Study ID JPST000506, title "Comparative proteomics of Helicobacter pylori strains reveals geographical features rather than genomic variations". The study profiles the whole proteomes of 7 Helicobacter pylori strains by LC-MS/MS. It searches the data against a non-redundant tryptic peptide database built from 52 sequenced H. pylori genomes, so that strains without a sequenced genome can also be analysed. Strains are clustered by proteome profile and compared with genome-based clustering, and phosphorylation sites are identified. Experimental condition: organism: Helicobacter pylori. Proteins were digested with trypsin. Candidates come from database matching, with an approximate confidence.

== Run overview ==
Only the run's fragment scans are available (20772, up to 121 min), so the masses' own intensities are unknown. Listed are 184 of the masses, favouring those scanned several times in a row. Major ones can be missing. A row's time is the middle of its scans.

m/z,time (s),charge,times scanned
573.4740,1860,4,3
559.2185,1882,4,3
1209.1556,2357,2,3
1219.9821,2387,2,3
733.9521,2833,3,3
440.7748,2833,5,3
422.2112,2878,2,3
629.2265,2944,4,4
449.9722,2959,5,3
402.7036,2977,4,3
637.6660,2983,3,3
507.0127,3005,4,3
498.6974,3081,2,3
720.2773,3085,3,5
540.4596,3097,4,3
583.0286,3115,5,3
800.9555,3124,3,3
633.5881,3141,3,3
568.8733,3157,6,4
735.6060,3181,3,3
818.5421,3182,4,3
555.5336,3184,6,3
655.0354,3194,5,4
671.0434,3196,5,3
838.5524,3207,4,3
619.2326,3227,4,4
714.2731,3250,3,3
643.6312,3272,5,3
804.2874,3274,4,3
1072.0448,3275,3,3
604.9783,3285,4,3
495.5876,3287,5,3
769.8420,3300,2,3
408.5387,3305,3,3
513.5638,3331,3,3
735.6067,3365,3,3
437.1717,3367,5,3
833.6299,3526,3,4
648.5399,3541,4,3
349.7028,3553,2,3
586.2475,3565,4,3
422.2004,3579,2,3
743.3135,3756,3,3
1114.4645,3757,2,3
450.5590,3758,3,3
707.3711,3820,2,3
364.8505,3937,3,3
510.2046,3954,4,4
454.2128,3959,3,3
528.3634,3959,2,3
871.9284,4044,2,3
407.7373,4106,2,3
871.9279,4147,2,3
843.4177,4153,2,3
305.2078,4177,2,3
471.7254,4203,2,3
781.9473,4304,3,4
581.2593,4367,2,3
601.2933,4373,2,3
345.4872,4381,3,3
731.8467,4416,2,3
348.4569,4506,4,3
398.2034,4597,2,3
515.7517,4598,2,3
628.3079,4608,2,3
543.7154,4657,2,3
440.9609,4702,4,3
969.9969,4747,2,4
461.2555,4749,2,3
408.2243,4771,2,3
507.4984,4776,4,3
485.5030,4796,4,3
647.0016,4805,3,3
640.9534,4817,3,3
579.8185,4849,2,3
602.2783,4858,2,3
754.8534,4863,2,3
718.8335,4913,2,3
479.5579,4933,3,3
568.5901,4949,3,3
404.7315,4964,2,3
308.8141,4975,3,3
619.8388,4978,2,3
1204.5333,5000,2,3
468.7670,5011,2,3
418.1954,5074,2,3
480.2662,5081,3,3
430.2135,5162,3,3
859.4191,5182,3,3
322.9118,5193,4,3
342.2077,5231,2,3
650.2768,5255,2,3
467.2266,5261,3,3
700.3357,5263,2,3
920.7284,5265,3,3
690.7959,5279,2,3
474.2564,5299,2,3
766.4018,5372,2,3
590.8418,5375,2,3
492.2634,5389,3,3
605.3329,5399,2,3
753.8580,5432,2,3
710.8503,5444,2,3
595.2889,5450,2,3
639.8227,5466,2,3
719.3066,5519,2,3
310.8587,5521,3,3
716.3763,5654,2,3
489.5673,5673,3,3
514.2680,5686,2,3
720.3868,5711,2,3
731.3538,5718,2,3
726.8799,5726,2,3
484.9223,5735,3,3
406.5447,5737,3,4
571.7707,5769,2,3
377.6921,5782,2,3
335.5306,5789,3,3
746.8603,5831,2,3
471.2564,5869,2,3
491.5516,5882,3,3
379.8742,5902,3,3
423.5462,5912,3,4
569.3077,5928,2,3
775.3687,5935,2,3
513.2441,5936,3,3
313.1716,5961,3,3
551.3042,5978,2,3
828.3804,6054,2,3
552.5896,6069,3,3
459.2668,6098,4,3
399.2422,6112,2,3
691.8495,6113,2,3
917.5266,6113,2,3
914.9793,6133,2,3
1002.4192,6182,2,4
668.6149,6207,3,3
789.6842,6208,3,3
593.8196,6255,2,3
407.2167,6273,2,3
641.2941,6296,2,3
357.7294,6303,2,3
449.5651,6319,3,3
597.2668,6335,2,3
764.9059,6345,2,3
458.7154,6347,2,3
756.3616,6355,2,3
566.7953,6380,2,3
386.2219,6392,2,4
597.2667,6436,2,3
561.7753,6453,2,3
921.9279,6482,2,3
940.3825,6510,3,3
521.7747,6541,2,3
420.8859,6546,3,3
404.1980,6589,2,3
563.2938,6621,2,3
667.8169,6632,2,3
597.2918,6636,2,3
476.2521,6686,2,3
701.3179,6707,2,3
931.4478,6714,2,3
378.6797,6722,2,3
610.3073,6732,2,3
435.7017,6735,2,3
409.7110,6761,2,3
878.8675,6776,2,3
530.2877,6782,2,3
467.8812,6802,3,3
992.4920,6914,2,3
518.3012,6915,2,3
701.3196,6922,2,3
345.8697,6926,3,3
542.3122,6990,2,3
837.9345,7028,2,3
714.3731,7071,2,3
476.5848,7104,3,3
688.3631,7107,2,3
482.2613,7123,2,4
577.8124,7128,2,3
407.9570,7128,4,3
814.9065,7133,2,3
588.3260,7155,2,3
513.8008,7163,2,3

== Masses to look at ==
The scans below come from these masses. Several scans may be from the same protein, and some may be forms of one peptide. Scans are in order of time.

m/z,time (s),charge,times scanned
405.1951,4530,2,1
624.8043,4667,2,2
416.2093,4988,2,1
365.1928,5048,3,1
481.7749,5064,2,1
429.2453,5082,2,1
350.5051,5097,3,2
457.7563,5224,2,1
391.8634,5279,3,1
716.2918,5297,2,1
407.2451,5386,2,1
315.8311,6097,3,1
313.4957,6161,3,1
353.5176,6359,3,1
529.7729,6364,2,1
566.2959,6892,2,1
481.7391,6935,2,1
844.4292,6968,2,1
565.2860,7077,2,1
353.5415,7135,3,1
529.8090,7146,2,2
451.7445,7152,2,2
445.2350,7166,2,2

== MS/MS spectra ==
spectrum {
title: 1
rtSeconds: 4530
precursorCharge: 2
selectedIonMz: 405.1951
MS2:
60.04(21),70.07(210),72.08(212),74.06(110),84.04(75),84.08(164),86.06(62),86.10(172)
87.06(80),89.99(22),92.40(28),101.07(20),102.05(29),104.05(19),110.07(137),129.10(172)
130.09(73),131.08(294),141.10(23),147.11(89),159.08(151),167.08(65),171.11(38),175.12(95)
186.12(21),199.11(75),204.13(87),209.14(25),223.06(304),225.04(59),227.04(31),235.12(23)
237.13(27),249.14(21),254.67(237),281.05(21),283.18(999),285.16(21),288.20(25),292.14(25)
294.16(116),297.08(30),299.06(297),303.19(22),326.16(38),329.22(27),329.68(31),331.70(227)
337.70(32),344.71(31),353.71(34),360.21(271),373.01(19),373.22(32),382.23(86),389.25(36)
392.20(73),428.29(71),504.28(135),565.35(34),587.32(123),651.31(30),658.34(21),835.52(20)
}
Best hit: SAM(ox)DTLR
Confidence: 0.99
Also possible: none close
Identified fragments: 175.12 = y1; 288.20 = y2; 389.25 = y3; 504.28 = y4; 651.31 = y5; 326.16 = y5 2+; 159.08 = b2; 587.32 = y5-CH4SO; 294.16 = y5-CH4SO 2+; 60.04 = a1; 131.08 = a2; 74.06 = Imm-T; 86.10 = Imm-L/I; 104.05 = Imm-M

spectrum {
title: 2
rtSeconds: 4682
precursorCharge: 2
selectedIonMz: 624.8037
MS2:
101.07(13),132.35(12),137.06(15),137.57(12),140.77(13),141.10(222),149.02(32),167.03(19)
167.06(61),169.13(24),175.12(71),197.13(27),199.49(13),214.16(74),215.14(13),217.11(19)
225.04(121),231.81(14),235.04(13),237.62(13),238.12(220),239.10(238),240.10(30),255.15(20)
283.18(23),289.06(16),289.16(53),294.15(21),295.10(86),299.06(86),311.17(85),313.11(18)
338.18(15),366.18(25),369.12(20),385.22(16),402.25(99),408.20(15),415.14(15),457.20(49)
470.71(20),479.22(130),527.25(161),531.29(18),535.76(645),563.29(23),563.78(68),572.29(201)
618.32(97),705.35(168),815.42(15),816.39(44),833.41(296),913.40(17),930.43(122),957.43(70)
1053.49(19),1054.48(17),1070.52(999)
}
Best hit: none found

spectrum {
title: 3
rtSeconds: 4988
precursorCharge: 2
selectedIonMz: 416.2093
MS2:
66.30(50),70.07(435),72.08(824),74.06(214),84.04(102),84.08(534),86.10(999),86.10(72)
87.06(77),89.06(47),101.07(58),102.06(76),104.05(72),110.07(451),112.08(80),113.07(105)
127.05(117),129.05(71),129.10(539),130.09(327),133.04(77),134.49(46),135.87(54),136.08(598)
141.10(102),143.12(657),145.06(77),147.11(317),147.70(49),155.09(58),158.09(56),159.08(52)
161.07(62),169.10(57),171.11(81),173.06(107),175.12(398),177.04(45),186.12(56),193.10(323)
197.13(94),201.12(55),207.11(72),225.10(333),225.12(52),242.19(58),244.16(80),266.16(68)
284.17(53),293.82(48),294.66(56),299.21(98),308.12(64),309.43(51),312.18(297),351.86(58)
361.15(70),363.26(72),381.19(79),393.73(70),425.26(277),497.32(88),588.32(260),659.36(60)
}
Best hit: GDAYIHR
Confidence: 0.75
Also possible: another sequence or form - 0.25
Identified fragments: 175.12 = y1; 312.18 = y2; 425.26 = y3; 588.32 = y4; 294.66 = y4 2+; 659.36 = y5; 173.06 = b2; 158.09 = y1-NH3; 145.06 = a2; 86.10 = Imm-L/I; 110.07 = Imm-H; 136.08 = Imm-Y

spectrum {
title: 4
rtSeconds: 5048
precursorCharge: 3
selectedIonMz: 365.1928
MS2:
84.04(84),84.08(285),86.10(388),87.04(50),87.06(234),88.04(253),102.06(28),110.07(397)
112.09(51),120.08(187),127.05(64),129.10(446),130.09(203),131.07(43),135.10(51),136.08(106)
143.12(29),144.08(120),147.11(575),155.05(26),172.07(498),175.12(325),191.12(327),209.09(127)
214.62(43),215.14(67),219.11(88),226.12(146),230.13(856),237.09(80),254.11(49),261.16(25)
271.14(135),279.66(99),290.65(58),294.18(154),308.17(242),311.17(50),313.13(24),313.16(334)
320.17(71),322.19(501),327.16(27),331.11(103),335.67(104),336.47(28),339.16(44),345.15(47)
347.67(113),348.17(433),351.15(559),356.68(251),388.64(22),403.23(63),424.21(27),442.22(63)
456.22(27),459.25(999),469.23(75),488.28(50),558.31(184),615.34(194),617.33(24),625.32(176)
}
Best hit: no confident match

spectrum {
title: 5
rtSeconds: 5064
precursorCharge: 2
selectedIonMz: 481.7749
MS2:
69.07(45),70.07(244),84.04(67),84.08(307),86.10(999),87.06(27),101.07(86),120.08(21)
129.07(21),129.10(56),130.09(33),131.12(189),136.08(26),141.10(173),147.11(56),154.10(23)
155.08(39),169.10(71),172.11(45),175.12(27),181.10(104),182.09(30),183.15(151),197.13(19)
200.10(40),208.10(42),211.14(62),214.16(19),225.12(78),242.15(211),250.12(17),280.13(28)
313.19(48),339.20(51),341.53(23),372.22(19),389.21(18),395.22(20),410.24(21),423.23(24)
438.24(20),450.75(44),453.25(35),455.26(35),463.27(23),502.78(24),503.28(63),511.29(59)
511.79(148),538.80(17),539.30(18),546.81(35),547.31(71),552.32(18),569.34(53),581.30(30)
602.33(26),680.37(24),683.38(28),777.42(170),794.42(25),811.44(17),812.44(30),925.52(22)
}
Best hit: (cam)-KPVVGSYR
Confidence: 0.20
Also possible: K(cam)PVVGSYR - 0.20; another sequence or form - 0.60
Identified fragments under the best match: 175.12 = y1; 581.30 = y5; 680.37 = y6; 777.42 = y7; 389.21 = y7 2+; 313.19 = b6 2+; 70.07 = Imm-P; 84.08 = Imm-K-NH3; 136.08 = Imm-Y

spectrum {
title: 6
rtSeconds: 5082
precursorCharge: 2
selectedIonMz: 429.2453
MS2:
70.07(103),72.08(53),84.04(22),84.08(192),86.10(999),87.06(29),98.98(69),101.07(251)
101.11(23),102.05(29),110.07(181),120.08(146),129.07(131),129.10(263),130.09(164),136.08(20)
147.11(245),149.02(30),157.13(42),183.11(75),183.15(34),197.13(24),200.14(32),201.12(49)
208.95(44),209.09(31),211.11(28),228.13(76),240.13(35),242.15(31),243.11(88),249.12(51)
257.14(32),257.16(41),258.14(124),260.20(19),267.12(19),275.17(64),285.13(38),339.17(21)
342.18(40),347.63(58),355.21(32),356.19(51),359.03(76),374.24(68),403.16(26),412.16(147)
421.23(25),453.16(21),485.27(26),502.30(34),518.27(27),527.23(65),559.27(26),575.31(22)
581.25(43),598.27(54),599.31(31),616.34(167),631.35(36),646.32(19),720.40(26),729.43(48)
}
Best hit: QNLQINK
Confidence: 0.90
Also possible: none close
Identified fragments: 147.11 = y1; 374.24 = y3; 502.30 = y4; 729.43 = y6; 243.11 = b2; 356.19 = b3; 129.10 = y1-H2O; 130.09 = y1-NH3; 485.27 = y4-NH3; 339.17 = b3-NH3; 101.07 = a1; 84.04 = Imm-Q-NH3; 84.08 = Imm-K-NH3; 86.10 = Imm-L/I; 87.06 = Imm-N; 101.11 = Imm-K

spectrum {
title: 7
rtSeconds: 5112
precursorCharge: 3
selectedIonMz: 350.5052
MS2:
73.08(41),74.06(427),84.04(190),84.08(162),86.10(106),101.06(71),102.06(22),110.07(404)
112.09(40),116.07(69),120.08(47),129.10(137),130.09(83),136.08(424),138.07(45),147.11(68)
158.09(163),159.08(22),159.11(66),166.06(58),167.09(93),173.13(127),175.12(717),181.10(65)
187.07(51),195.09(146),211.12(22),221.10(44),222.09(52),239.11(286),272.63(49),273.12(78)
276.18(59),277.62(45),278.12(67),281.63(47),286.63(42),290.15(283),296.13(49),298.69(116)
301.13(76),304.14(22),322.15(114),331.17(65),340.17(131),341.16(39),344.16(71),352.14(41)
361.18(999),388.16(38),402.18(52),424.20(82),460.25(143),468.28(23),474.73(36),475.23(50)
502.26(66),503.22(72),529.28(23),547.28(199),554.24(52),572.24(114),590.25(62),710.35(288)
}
Best hit: TTHYSVADR
Confidence: 0.99
Also possible: none close
Identified fragments: 175.12 = y1; 290.15 = y2; 361.18 = y3; 181.10 = y3 2+; 460.25 = y4; 547.28 = y5; 710.35 = y6; 424.20 = y7 2+; 474.73 = y8 2+; 503.22 = b4; 590.25 = b5; 158.09 = y1-NH3; 273.12 = y2-NH3; 344.16 = y3-NH3; 529.28 = y5-H2O; 322.15 = b3-H2O; 572.24 = b5-H2O; 286.63 = b5-H2O 2+; 74.06 = a1; 475.23 = a4; 159.08 = internal AD-CO; 187.07 = internal AD; 211.12 = internal TH-CO; 221.10 = internal TH-H2O; 239.11 = internal TH; 388.16 = internal HYS; 402.18 = internal THY; 110.07 = Imm-H; 112.09 = Imm-R-NH3; 136.08 = Imm-Y

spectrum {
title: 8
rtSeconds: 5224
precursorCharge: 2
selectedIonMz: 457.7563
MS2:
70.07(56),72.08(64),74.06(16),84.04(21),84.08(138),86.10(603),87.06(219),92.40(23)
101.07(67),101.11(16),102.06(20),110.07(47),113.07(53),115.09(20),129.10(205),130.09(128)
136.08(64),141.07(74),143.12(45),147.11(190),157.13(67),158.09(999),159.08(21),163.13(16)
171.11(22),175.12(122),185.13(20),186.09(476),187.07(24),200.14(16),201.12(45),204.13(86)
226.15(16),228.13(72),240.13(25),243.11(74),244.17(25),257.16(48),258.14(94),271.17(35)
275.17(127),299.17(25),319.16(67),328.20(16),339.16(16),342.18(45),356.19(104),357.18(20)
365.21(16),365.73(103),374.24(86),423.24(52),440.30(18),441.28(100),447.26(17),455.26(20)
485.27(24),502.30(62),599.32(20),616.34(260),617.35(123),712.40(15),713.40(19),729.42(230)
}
Best hit: (cam)-QLNQINK
Confidence: 0.65
Also possible: (cam)-QNLQINK - 0.10; another sequence or form - 0.25
Identified fragments under the best match: 147.11 = y1; 374.24 = y3; 502.30 = y4; 616.34 = y5; 729.42 = y6; 365.21 = y6 2+; 186.09 = b1; 299.17 = b2; 129.10 = y1-H2O; 130.09 = y1-NH3; 485.27 = y4-NH3; 712.40 = y6-NH3; 158.09 = a1; 271.17 = a2; 200.14 = internal LN-CO; 228.13 = internal LN; 243.11 = internal NQ; 356.19 = internal LNQ; 84.04 = Imm-Q-NH3; 84.08 = Imm-K-NH3; 86.10 = Imm-L/I; 87.06 = Imm-N; 101.07 = Imm-Q; 101.11 = Imm-K

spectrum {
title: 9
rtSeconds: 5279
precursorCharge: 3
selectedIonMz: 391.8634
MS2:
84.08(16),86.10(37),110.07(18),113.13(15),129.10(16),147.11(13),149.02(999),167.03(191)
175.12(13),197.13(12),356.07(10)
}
Best hit: GNYRHELER
Confidence: 0.35
Also possible: another sequence or form - 0.65
Identified fragments: 175.12 = y1; 86.10 = Imm-L/I; 110.07 = Imm-H

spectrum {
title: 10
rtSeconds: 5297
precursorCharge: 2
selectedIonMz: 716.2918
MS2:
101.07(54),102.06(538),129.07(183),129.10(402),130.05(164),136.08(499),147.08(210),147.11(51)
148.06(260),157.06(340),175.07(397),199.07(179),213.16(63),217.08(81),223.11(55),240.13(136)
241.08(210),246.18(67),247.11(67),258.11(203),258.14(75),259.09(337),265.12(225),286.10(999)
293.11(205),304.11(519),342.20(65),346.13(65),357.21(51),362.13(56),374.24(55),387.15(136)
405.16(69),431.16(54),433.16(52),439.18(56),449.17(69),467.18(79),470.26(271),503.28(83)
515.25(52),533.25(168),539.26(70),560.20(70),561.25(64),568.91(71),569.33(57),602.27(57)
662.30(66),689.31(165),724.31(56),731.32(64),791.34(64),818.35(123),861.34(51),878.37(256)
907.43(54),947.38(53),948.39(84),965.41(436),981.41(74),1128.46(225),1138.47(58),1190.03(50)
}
Best hit: SSEYSSEEKQEE
Confidence: 0.99
Also possible: none close
Identified fragments: 148.06 = y1; 405.16 = y3; 533.25 = y4; 662.30 = y5; 791.34 = y6; 878.37 = y7; 965.41 = y8; 1128.46 = y9; 175.07 = b2; 304.11 = b3; 467.18 = b4; 130.05 = y1-H2O; 259.09 = y2-H2O; 387.15 = y3-H2O; 515.25 = y4-H2O; 861.34 = y7-NH3; 948.39 = y8-NH3; 157.06 = b2-H2O; 286.10 = b3-H2O; 449.17 = b4-H2O; 1138.47 = b10-NH3; 147.08 = a2; 439.18 = a4; 199.07 = internal SE-H2O; 217.08 = internal SE; 240.13 = internal EK-H2O; 258.11 = internal QE; 258.14 = internal EK; 265.12 = internal EY-CO; 293.11 = internal EY; 346.13 = internal SEE; 433.16 = internal SSEE; 101.07 = Imm-Q; 102.06 = Imm-E; 136.08 = Imm-Y

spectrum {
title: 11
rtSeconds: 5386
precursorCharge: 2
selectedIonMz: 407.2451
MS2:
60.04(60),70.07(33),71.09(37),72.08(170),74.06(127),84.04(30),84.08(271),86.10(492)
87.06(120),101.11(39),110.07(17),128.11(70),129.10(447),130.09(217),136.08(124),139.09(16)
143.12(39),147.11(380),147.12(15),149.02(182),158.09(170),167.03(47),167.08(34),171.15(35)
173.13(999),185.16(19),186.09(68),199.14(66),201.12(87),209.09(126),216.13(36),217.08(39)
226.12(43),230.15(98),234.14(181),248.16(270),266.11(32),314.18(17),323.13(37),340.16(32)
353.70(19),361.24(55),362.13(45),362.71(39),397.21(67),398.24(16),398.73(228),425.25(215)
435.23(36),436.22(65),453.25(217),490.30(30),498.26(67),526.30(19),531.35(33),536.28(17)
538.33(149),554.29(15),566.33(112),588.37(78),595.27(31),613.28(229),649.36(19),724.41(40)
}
Best hit: KN(-nh3)GGIITK
Confidence: 0.75
Also possible: another sequence or form - 0.25
Identified fragments: 147.11 = y1; 248.16 = y2; 361.24 = y3; 531.35 = y5; 588.37 = y6; 226.12 = b2; 340.16 = b4; 453.25 = b5; 566.33 = b6; 129.10 = y1-H2O; 130.09 = y1-NH3; 230.15 = y2-H2O; 209.09 = b2-NH3; 266.11 = b3-NH3; 323.13 = b4-NH3; 435.23 = b5-H2O; 436.22 = b5-NH3; 649.36 = b7-H2O; 101.11 = a1; 425.25 = a5; 538.33 = a6; 398.24 = prec-H2O 2+; 398.73 = prec-NH3 2+; 74.06 = Imm-T; 84.08 = Imm-K-NH3; 86.10 = Imm-L/I

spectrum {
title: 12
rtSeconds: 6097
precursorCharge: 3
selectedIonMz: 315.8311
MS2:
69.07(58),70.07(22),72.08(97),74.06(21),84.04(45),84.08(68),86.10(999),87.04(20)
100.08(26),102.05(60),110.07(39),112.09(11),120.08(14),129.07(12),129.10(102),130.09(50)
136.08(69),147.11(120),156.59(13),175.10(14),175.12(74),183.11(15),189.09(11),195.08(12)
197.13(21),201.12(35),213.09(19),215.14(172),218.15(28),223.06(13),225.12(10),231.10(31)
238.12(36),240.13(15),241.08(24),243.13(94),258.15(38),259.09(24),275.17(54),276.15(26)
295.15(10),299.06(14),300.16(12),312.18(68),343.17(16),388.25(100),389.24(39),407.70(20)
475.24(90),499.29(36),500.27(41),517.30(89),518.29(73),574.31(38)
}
Best hit: IEEVYHR
Confidence: 0.95
Also possible: none close
Identified fragments: 175.12 = y1; 312.18 = y2; 156.59 = y2 2+; 475.24 = y3; 238.12 = y3 2+; 574.31 = y4; 243.13 = b2; 295.15 = y2-NH3; 343.17 = y5-H2O 2+; 407.70 = y6-H2O 2+; 225.12 = b2-H2O; 215.14 = a2; 231.10 = internal EE-CO; 241.08 = internal EE-H2O; 259.09 = internal EE; 72.08 = Imm-V; 84.04 = Imm-E-H2O; 86.10 = Imm-L/I; 102.05 = Imm-E; 110.07 = Imm-H; 112.09 = Imm-R-NH3; 136.08 = Imm-Y

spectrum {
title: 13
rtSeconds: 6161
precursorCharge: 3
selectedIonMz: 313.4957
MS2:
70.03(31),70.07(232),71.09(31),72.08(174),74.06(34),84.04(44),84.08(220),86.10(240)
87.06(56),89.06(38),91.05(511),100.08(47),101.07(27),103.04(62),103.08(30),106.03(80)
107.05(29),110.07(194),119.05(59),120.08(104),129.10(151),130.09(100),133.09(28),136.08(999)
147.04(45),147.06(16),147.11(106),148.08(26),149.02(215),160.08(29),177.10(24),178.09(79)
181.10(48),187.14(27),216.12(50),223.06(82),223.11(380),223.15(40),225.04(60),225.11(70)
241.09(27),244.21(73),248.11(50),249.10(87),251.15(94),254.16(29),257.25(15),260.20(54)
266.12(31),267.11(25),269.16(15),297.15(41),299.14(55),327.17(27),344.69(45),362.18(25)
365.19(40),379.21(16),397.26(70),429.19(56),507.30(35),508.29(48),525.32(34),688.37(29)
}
Best hit: SYYQHLK
Confidence: 0.98
Also possible: none close
Identified fragments: 147.11 = y1; 74.06 = y1 2+; 260.20 = y2; 397.26 = y3; 525.32 = y4; 688.37 = y5; 344.69 = y5 2+; 129.10 = y1-H2O; 130.09 = y1-NH3; 507.30 = y4-H2O; 508.29 = y4-NH3; 223.11 = a2; 379.21 = internal QHL; 429.19 = internal YQH; 84.04 = Imm-Q-NH3; 84.08 = Imm-K-NH3; 86.10 = Imm-L/I; 101.07 = Imm-Q; 110.07 = Imm-H; 136.08 = Imm-Y

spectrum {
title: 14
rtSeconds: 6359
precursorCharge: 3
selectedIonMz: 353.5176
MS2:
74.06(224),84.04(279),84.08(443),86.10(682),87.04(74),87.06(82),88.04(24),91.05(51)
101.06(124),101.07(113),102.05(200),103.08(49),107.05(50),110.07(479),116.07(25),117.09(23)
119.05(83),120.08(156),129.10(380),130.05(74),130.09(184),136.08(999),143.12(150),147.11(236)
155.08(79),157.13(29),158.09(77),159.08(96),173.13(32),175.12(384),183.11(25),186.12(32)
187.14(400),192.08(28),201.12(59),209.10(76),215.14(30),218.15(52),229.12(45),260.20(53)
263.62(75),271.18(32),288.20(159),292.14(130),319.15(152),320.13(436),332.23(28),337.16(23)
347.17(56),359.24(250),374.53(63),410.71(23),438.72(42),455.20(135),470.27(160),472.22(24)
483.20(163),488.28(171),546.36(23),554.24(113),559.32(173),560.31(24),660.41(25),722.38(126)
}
Best hit: QAHYAEALR
Confidence: 0.99
Also possible: none close
Identified fragments: 175.12 = y1; 288.20 = y2; 359.24 = y3; 488.28 = y4; 559.32 = y5; 722.38 = y6; 337.16 = b3; 158.09 = y1-NH3; 271.18 = y2-NH3; 470.27 = y4-H2O; 319.15 = b3-H2O; 320.13 = b3-NH3; 483.20 = b4-NH3; 554.24 = b5-NH3; 101.07 = a1; 209.10 = internal AH; 84.04 = Imm-E-H2O; 86.10 = Imm-L/I; 102.05 = Imm-E; 110.07 = Imm-H; 136.08 = Imm-Y

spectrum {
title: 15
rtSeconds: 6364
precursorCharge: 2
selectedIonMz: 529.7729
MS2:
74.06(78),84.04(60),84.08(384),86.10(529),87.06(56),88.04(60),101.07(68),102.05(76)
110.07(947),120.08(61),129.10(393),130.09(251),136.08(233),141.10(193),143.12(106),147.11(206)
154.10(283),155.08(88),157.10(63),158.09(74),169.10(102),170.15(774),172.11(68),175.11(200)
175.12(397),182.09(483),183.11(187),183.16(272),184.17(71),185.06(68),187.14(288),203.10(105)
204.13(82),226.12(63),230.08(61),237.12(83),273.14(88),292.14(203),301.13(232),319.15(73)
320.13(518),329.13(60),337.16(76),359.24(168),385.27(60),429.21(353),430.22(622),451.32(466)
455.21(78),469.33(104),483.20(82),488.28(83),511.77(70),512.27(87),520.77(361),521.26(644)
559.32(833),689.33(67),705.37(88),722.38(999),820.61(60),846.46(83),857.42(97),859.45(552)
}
The same neutral mass as scan 14, at another charge and at about the same time. Recurring here: scan 14's b3, y1, y3, y4, y5 and y6.
Best hit: QAHYAEALR
Confidence: 0.99
Also possible: none close
Identified fragments: 175.12 = y1; 359.24 = y3; 488.28 = y4; 559.32 = y5; 722.38 = y6; 859.45 = y7; 430.22 = y7 2+; 337.16 = b3; 158.09 = y1-NH3; 182.09 = b2-H2O; 319.15 = b3-H2O; 320.13 = b3-NH3; 483.20 = b4-NH3; 101.07 = a1; 172.11 = a2; 520.77 = prec-H2O 2+; 521.26 = prec-NH3 2+; 273.14 = internal HY-CO; 301.13 = internal HY; 84.04 = Imm-E-H2O; 86.10 = Imm-L/I; 102.05 = Imm-E; 110.07 = Imm-H; 136.08 = Imm-Y

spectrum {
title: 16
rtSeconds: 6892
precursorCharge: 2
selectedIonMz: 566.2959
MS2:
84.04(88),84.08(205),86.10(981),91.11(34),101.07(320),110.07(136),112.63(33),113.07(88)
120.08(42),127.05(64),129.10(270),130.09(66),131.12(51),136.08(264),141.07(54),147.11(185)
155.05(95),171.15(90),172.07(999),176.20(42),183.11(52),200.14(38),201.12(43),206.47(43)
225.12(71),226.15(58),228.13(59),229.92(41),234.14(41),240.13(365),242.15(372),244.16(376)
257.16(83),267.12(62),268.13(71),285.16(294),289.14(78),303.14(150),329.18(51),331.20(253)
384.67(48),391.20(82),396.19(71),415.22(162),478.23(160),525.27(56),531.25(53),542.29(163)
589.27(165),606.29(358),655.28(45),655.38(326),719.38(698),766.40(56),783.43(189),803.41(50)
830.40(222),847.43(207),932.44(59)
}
Best hit: GNIQIQSM(ox)PK
Confidence: 0.99
Also possible: none close
Identified fragments: 147.11 = y1; 244.16 = y2; 391.20 = y3; 478.23 = y4; 606.29 = y5; 719.38 = y6; 847.43 = y7; 172.07 = b2; 285.16 = b3; 129.10 = y1-H2O; 130.09 = y1-NH3; 226.15 = y2-H2O; 542.29 = y5-CH4SO; 589.27 = y5-NH3; 655.38 = y6-CH4SO; 783.43 = y7-CH4SO; 830.40 = y7-NH3; 415.22 = y7-H2O 2+; 155.05 = b2-NH3; 268.13 = b3-NH3; 396.19 = b4-NH3; 257.16 = a3; 200.14 = internal NI-CO; 228.13 = internal NI; 242.15 = internal IQ; 329.18 = internal IQS; 84.04 = Imm-Q-NH3; 84.08 = Imm-K-NH3; 86.10 = Imm-L/I; 101.07 = Imm-Q

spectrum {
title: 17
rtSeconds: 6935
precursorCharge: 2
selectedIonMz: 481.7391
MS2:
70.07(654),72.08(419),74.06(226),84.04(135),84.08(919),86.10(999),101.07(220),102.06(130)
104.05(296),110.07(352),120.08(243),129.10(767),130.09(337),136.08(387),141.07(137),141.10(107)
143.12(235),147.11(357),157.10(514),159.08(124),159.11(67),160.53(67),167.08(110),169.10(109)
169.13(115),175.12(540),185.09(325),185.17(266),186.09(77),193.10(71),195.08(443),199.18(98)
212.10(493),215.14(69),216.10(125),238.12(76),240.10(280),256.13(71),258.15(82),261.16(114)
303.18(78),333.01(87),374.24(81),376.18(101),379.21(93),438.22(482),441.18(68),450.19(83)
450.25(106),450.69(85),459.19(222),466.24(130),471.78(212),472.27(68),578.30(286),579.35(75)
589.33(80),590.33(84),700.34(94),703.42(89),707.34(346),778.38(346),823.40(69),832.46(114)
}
Best hit: SPAEQAGFR
Confidence: 0.99
Also possible: none close
Identified fragments: 175.12 = y1; 379.21 = y3; 450.25 = y4; 578.30 = y5; 707.34 = y6; 778.38 = y7; 438.22 = y8 2+; 185.09 = b2; 256.13 = b3; 167.08 = b2-H2O; 238.12 = b3-H2O; 157.10 = a2; 70.07 = Imm-P; 84.04 = Imm-E-H2O; 101.07 = Imm-Q; 102.06 = Imm-E; 120.08 = Imm-F

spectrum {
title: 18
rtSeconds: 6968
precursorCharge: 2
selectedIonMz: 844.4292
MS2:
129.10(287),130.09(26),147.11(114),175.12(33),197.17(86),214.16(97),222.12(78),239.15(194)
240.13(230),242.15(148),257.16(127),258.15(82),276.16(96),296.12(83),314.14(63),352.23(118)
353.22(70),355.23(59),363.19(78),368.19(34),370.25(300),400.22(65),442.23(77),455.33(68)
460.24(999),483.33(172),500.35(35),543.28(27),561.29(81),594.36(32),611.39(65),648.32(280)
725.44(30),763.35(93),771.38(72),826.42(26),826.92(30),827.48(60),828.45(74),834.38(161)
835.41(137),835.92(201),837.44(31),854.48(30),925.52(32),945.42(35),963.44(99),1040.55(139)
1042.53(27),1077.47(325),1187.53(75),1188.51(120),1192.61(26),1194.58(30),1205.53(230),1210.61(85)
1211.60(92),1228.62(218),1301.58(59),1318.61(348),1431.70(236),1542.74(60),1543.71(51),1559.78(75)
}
Best hit: KQILQNEADSTPSEK
Confidence: 0.99
Also possible: none close
Identified fragments: 147.11 = y1; 276.16 = y2; 363.19 = y3; 460.24 = y4; 561.29 = y5; 648.32 = y6; 763.35 = y7; 834.38 = y8; 963.44 = y9; 1077.47 = y10; 1205.53 = y11; 1318.61 = y12; 1431.70 = y13; 1559.78 = y14; 257.16 = b2; 370.25 = b3; 483.33 = b4; 611.39 = b5; 725.44 = b6; 854.48 = b7; 925.52 = b8; 1040.55 = b9; 1228.62 = b11; 771.38 = b14 2+; 129.10 = y1-H2O; 130.09 = y1-NH3; 258.15 = y2-H2O; 442.23 = y4-H2O; 543.28 = y5-H2O; 945.42 = y9-H2O; 1187.53 = y11-H2O; 1188.51 = y11-NH3; 1301.58 = y12-NH3; 1542.74 = y14-NH3; 239.15 = b2-H2O; 240.13 = b2-NH3; 352.23 = b3-H2O; 353.22 = b3-NH3; 594.36 = b5-NH3; 837.44 = b7-NH3; 1210.61 = b11-H2O; 1211.60 = b11-NH3; 455.33 = a4; 835.92 = prec-NH3 2+; 214.16 = internal QI-CO; 242.15 = internal QI; 296.12 = internal PSE-H2O; 314.14 = internal PSE; 355.23 = internal QIL

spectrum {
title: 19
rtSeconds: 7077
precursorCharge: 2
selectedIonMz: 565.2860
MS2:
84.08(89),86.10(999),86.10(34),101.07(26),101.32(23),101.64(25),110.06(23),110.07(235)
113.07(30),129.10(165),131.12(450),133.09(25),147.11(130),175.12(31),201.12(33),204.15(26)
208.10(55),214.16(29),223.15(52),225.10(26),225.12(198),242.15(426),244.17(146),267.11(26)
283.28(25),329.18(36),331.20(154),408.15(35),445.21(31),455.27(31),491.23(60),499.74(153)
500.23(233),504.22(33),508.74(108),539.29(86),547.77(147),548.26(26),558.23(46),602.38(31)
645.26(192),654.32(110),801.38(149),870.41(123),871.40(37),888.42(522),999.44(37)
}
Best hit: LQSFDAHSPK
Confidence: 0.99
Also possible: none close
Identified fragments: 147.11 = y1; 244.17 = y2; 331.20 = y3; 539.29 = y5; 654.32 = y6; 801.38 = y7; 888.42 = y8; 508.74 = y9 2+; 242.15 = b2; 329.18 = b3; 129.10 = y1-H2O; 870.41 = y8-H2O; 871.40 = y8-NH3; 999.44 = y9-NH3; 499.74 = y9-H2O 2+; 500.23 = y9-NH3 2+; 225.12 = b2-NH3; 214.16 = a2; 84.08 = Imm-K-NH3; 86.10 = Imm-L/I; 101.07 = Imm-Q; 110.07 = Imm-H

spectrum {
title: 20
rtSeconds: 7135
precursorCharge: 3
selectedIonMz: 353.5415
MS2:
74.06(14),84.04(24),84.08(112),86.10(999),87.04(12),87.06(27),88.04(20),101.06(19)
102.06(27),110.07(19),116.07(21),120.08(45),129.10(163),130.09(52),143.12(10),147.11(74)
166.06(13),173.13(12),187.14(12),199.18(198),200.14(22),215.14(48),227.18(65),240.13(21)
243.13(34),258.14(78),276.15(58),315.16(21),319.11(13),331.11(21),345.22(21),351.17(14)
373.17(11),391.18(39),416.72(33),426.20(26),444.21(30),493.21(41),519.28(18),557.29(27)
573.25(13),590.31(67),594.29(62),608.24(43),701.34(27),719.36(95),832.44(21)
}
Best hit: ILLEAKDEK
Confidence: 0.99
Also possible: none close
Identified fragments: 147.11 = y1; 74.06 = y1 2+; 276.15 = y2; 391.18 = y3; 519.28 = y4; 590.31 = y5; 719.36 = y6; 832.44 = y7; 416.72 = y7 2+; 227.18 = b2; 129.10 = y1-H2O; 130.09 = y1-NH3; 258.14 = y2-H2O; 373.17 = y3-H2O; 701.34 = y6-H2O; 351.17 = y6-H2O 2+; 199.18 = a2; 200.14 = internal AK; 215.14 = internal LE-CO; 243.13 = internal LE; 315.16 = internal AKD; 444.21 = internal EAKD; 84.04 = Imm-E-H2O; 84.08 = Imm-K-NH3; 86.10 = Imm-L/I; 88.04 = Imm-D; 102.06 = Imm-E

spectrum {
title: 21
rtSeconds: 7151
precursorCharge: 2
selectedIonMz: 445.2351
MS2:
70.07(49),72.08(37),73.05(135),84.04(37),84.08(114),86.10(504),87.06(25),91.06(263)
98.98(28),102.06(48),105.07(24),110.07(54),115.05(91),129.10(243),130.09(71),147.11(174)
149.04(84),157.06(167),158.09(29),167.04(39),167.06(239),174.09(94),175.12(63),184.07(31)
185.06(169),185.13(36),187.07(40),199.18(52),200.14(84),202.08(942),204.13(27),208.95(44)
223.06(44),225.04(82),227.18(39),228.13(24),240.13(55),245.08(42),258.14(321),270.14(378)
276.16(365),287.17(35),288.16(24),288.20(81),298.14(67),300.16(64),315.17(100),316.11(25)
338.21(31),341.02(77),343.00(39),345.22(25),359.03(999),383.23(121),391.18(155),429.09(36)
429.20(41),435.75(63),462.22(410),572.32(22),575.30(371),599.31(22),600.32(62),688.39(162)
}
Best hit: SNILADEK
Confidence: 0.99
Also possible: none close
Identified fragments: 147.11 = y1; 276.16 = y2; 391.18 = y3; 462.22 = y4; 575.30 = y5; 288.16 = y5 2+; 688.39 = y6; 202.08 = b2; 315.17 = b3; 129.10 = y1-H2O; 130.09 = y1-NH3; 258.14 = y2-H2O; 184.07 = b2-H2O; 185.06 = b2-NH3; 298.14 = b3-NH3; 174.09 = a2; 287.17 = a3; 185.13 = internal LA; 187.07 = internal AD; 199.18 = internal IL-CO; 200.14 = internal NI-CO; 227.18 = internal IL; 228.13 = internal NI; 245.08 = internal DE; 300.16 = internal LAD; 316.11 = internal ADE; 429.20 = internal LADE; 84.04 = Imm-E-H2O; 84.08 = Imm-K-NH3; 86.10 = Imm-L/I; 87.06 = Imm-N; 102.06 = Imm-E

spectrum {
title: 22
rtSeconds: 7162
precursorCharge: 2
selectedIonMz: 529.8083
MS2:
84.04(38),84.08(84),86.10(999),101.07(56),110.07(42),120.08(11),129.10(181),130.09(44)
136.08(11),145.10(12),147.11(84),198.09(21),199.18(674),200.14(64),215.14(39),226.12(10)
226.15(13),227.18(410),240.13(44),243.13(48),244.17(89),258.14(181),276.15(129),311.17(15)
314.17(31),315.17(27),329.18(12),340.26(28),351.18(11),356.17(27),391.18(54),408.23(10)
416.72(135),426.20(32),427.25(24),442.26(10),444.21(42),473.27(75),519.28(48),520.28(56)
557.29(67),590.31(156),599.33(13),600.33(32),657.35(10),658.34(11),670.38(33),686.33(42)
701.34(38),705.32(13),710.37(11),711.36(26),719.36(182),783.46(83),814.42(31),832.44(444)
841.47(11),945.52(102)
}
The same neutral mass as scan 20, in a different charge state and at about the same time. The peaks in common include scan 20's y1, y2, y3, y4, y5, y6, y7 and y7 2+.
Best hit: ILLEAKDEK
Confidence: 0.99
Also possible: none close
Identified fragments: 147.11 = y1; 276.15 = y2; 391.18 = y3; 519.28 = y4; 590.31 = y5; 719.36 = y6; 832.44 = y7; 416.72 = y7 2+; 945.52 = y8; 473.27 = y8 2+; 227.18 = b2; 340.26 = b3; 783.46 = b7; 129.10 = y1-H2O; 130.09 = y1-NH3; 258.14 = y2-H2O; 701.34 = y6-H2O; 351.18 = y6-H2O 2+; 814.42 = y7-H2O; 199.18 = a2; 200.14 = internal AK; 215.14 = internal LE-CO; 243.13 = internal LE; 311.17 = internal EAK-H2O; 314.17 = internal LEA; 315.17 = internal AKD; 329.18 = internal EAK; 427.25 = internal LLEA; 442.26 = internal LEAK; 444.21 = internal EAKD; 84.04 = Imm-E-H2O; 84.08 = Imm-K-NH3; 86.10 = Imm-L/I

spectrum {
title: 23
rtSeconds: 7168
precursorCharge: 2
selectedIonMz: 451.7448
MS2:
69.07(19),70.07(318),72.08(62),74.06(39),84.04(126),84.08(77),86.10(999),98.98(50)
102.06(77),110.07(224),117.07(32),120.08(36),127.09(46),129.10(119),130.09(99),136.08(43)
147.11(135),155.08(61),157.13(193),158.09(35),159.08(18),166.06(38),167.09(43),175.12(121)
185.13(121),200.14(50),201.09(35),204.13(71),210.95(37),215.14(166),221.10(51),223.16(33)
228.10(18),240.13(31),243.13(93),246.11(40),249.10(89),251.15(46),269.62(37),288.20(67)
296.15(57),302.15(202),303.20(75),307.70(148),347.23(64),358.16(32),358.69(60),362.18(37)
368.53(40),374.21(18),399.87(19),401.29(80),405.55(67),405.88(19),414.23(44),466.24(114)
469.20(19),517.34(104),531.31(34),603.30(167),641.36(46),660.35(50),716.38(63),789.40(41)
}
Best hit: IEEVE(cam)VK
Confidence: 0.45
Also possible: another sequence or form - 0.55
Identified fragments: 147.11 = y1; 531.31 = y4; 660.35 = y5; 789.40 = y6; 243.13 = b2; 129.10 = y1-H2O; 130.09 = y1-NH3; 414.23 = y3-H2O; 215.14 = a2; 358.16 = internal EEV; 72.08 = Imm-V; 84.04 = Imm-E-H2O; 84.08 = Imm-K-NH3; 86.10 = Imm-L/I; 102.06 = Imm-E

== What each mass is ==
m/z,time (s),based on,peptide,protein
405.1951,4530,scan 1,SAM(ox)DTLR,Iron-sulfur cluster-binding protein (A0A438W3E0)
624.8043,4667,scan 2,unknown,-
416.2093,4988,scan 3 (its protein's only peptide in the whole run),GDAYIHR (uncertain),"Protein NO VEIN C-terminal domain-containing protein (A0AAE5NZV9), if the peptide is right (rests on one peptide)"
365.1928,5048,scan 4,unknown,-
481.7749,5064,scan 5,(cam)-KPVVGSYR (only a guess),"Glutathione hydrolase proenzyme (A0AB36S269), if the peptide is right"
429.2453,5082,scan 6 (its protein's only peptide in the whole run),QNLQINK,Uncharacterized protein (A0A060PR55) (rests on one peptide)
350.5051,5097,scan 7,TTHYSVADR,Glutathione hydrolase proenzyme (A0AB36S269)
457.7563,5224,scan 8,(cam)-QLNQINK (uncertain),-
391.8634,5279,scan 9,GNYRHELER (only a guess),"Uncharacterized protein (A0AAE7TR79), if the peptide is right"
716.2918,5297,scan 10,SSEYSSEEKQEE,lpxA
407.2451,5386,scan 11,KN(-nh3)GGIITK (uncertain),"Glutathione hydrolase proenzyme (A0AB36S269), if the peptide is right"
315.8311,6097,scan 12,IEEVYHR,rny
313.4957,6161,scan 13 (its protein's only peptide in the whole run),SYYQHLK,murE (rests on one peptide)
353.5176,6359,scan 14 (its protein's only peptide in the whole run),QAHYAEALR,Histidine kinase (A0AAD1DB59) (rests on one peptide)
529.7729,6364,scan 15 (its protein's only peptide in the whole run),QAHYAEALR,Histidine kinase (A0AAD1DB59) (rests on one peptide)
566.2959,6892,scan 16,GNIQIQSM(ox)PK,DegQ family serine endoprotease (A0A293VDS8)
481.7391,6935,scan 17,SPAEQAGFR,DegQ family serine endoprotease (A0A293VDS8)
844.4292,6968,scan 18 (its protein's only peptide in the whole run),KQILQNEADSTPSEK,HP_0135 (rests on one peptide)
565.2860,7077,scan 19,LQSFDAHSPK,Pyridoxal phosphate-dependent aminotransferase family protein (A0AAE7P887)
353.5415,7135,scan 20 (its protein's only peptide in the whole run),ILLEAKDEK,glmM (rests on one peptide)
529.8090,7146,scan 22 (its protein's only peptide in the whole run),ILLEAKDEK,glmM (rests on one peptide)
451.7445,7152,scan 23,IEEVE(cam)VK (only a guess),"DegQ family serine endoprotease (A0A293VDS8), if the peptide is right"
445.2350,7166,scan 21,SNILADEK,Iron-sulfur cluster-binding protein (A0A438W3E0)

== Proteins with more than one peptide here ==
- Scans 1 and 21: 2 peptides of Iron-sulfur cluster-binding protein (DD776_01115, A0A438W3E0). These scans cover residues 29-35 and 300-307 of its 481 residues.
- Scans 16 and 17: 2 peptides of DegQ family serine endoprotease (HK440_03025, A0A293VDS8). These scans cover residues 19-28 and 420-428 of its 476 residues. Scan 23 may belong here too.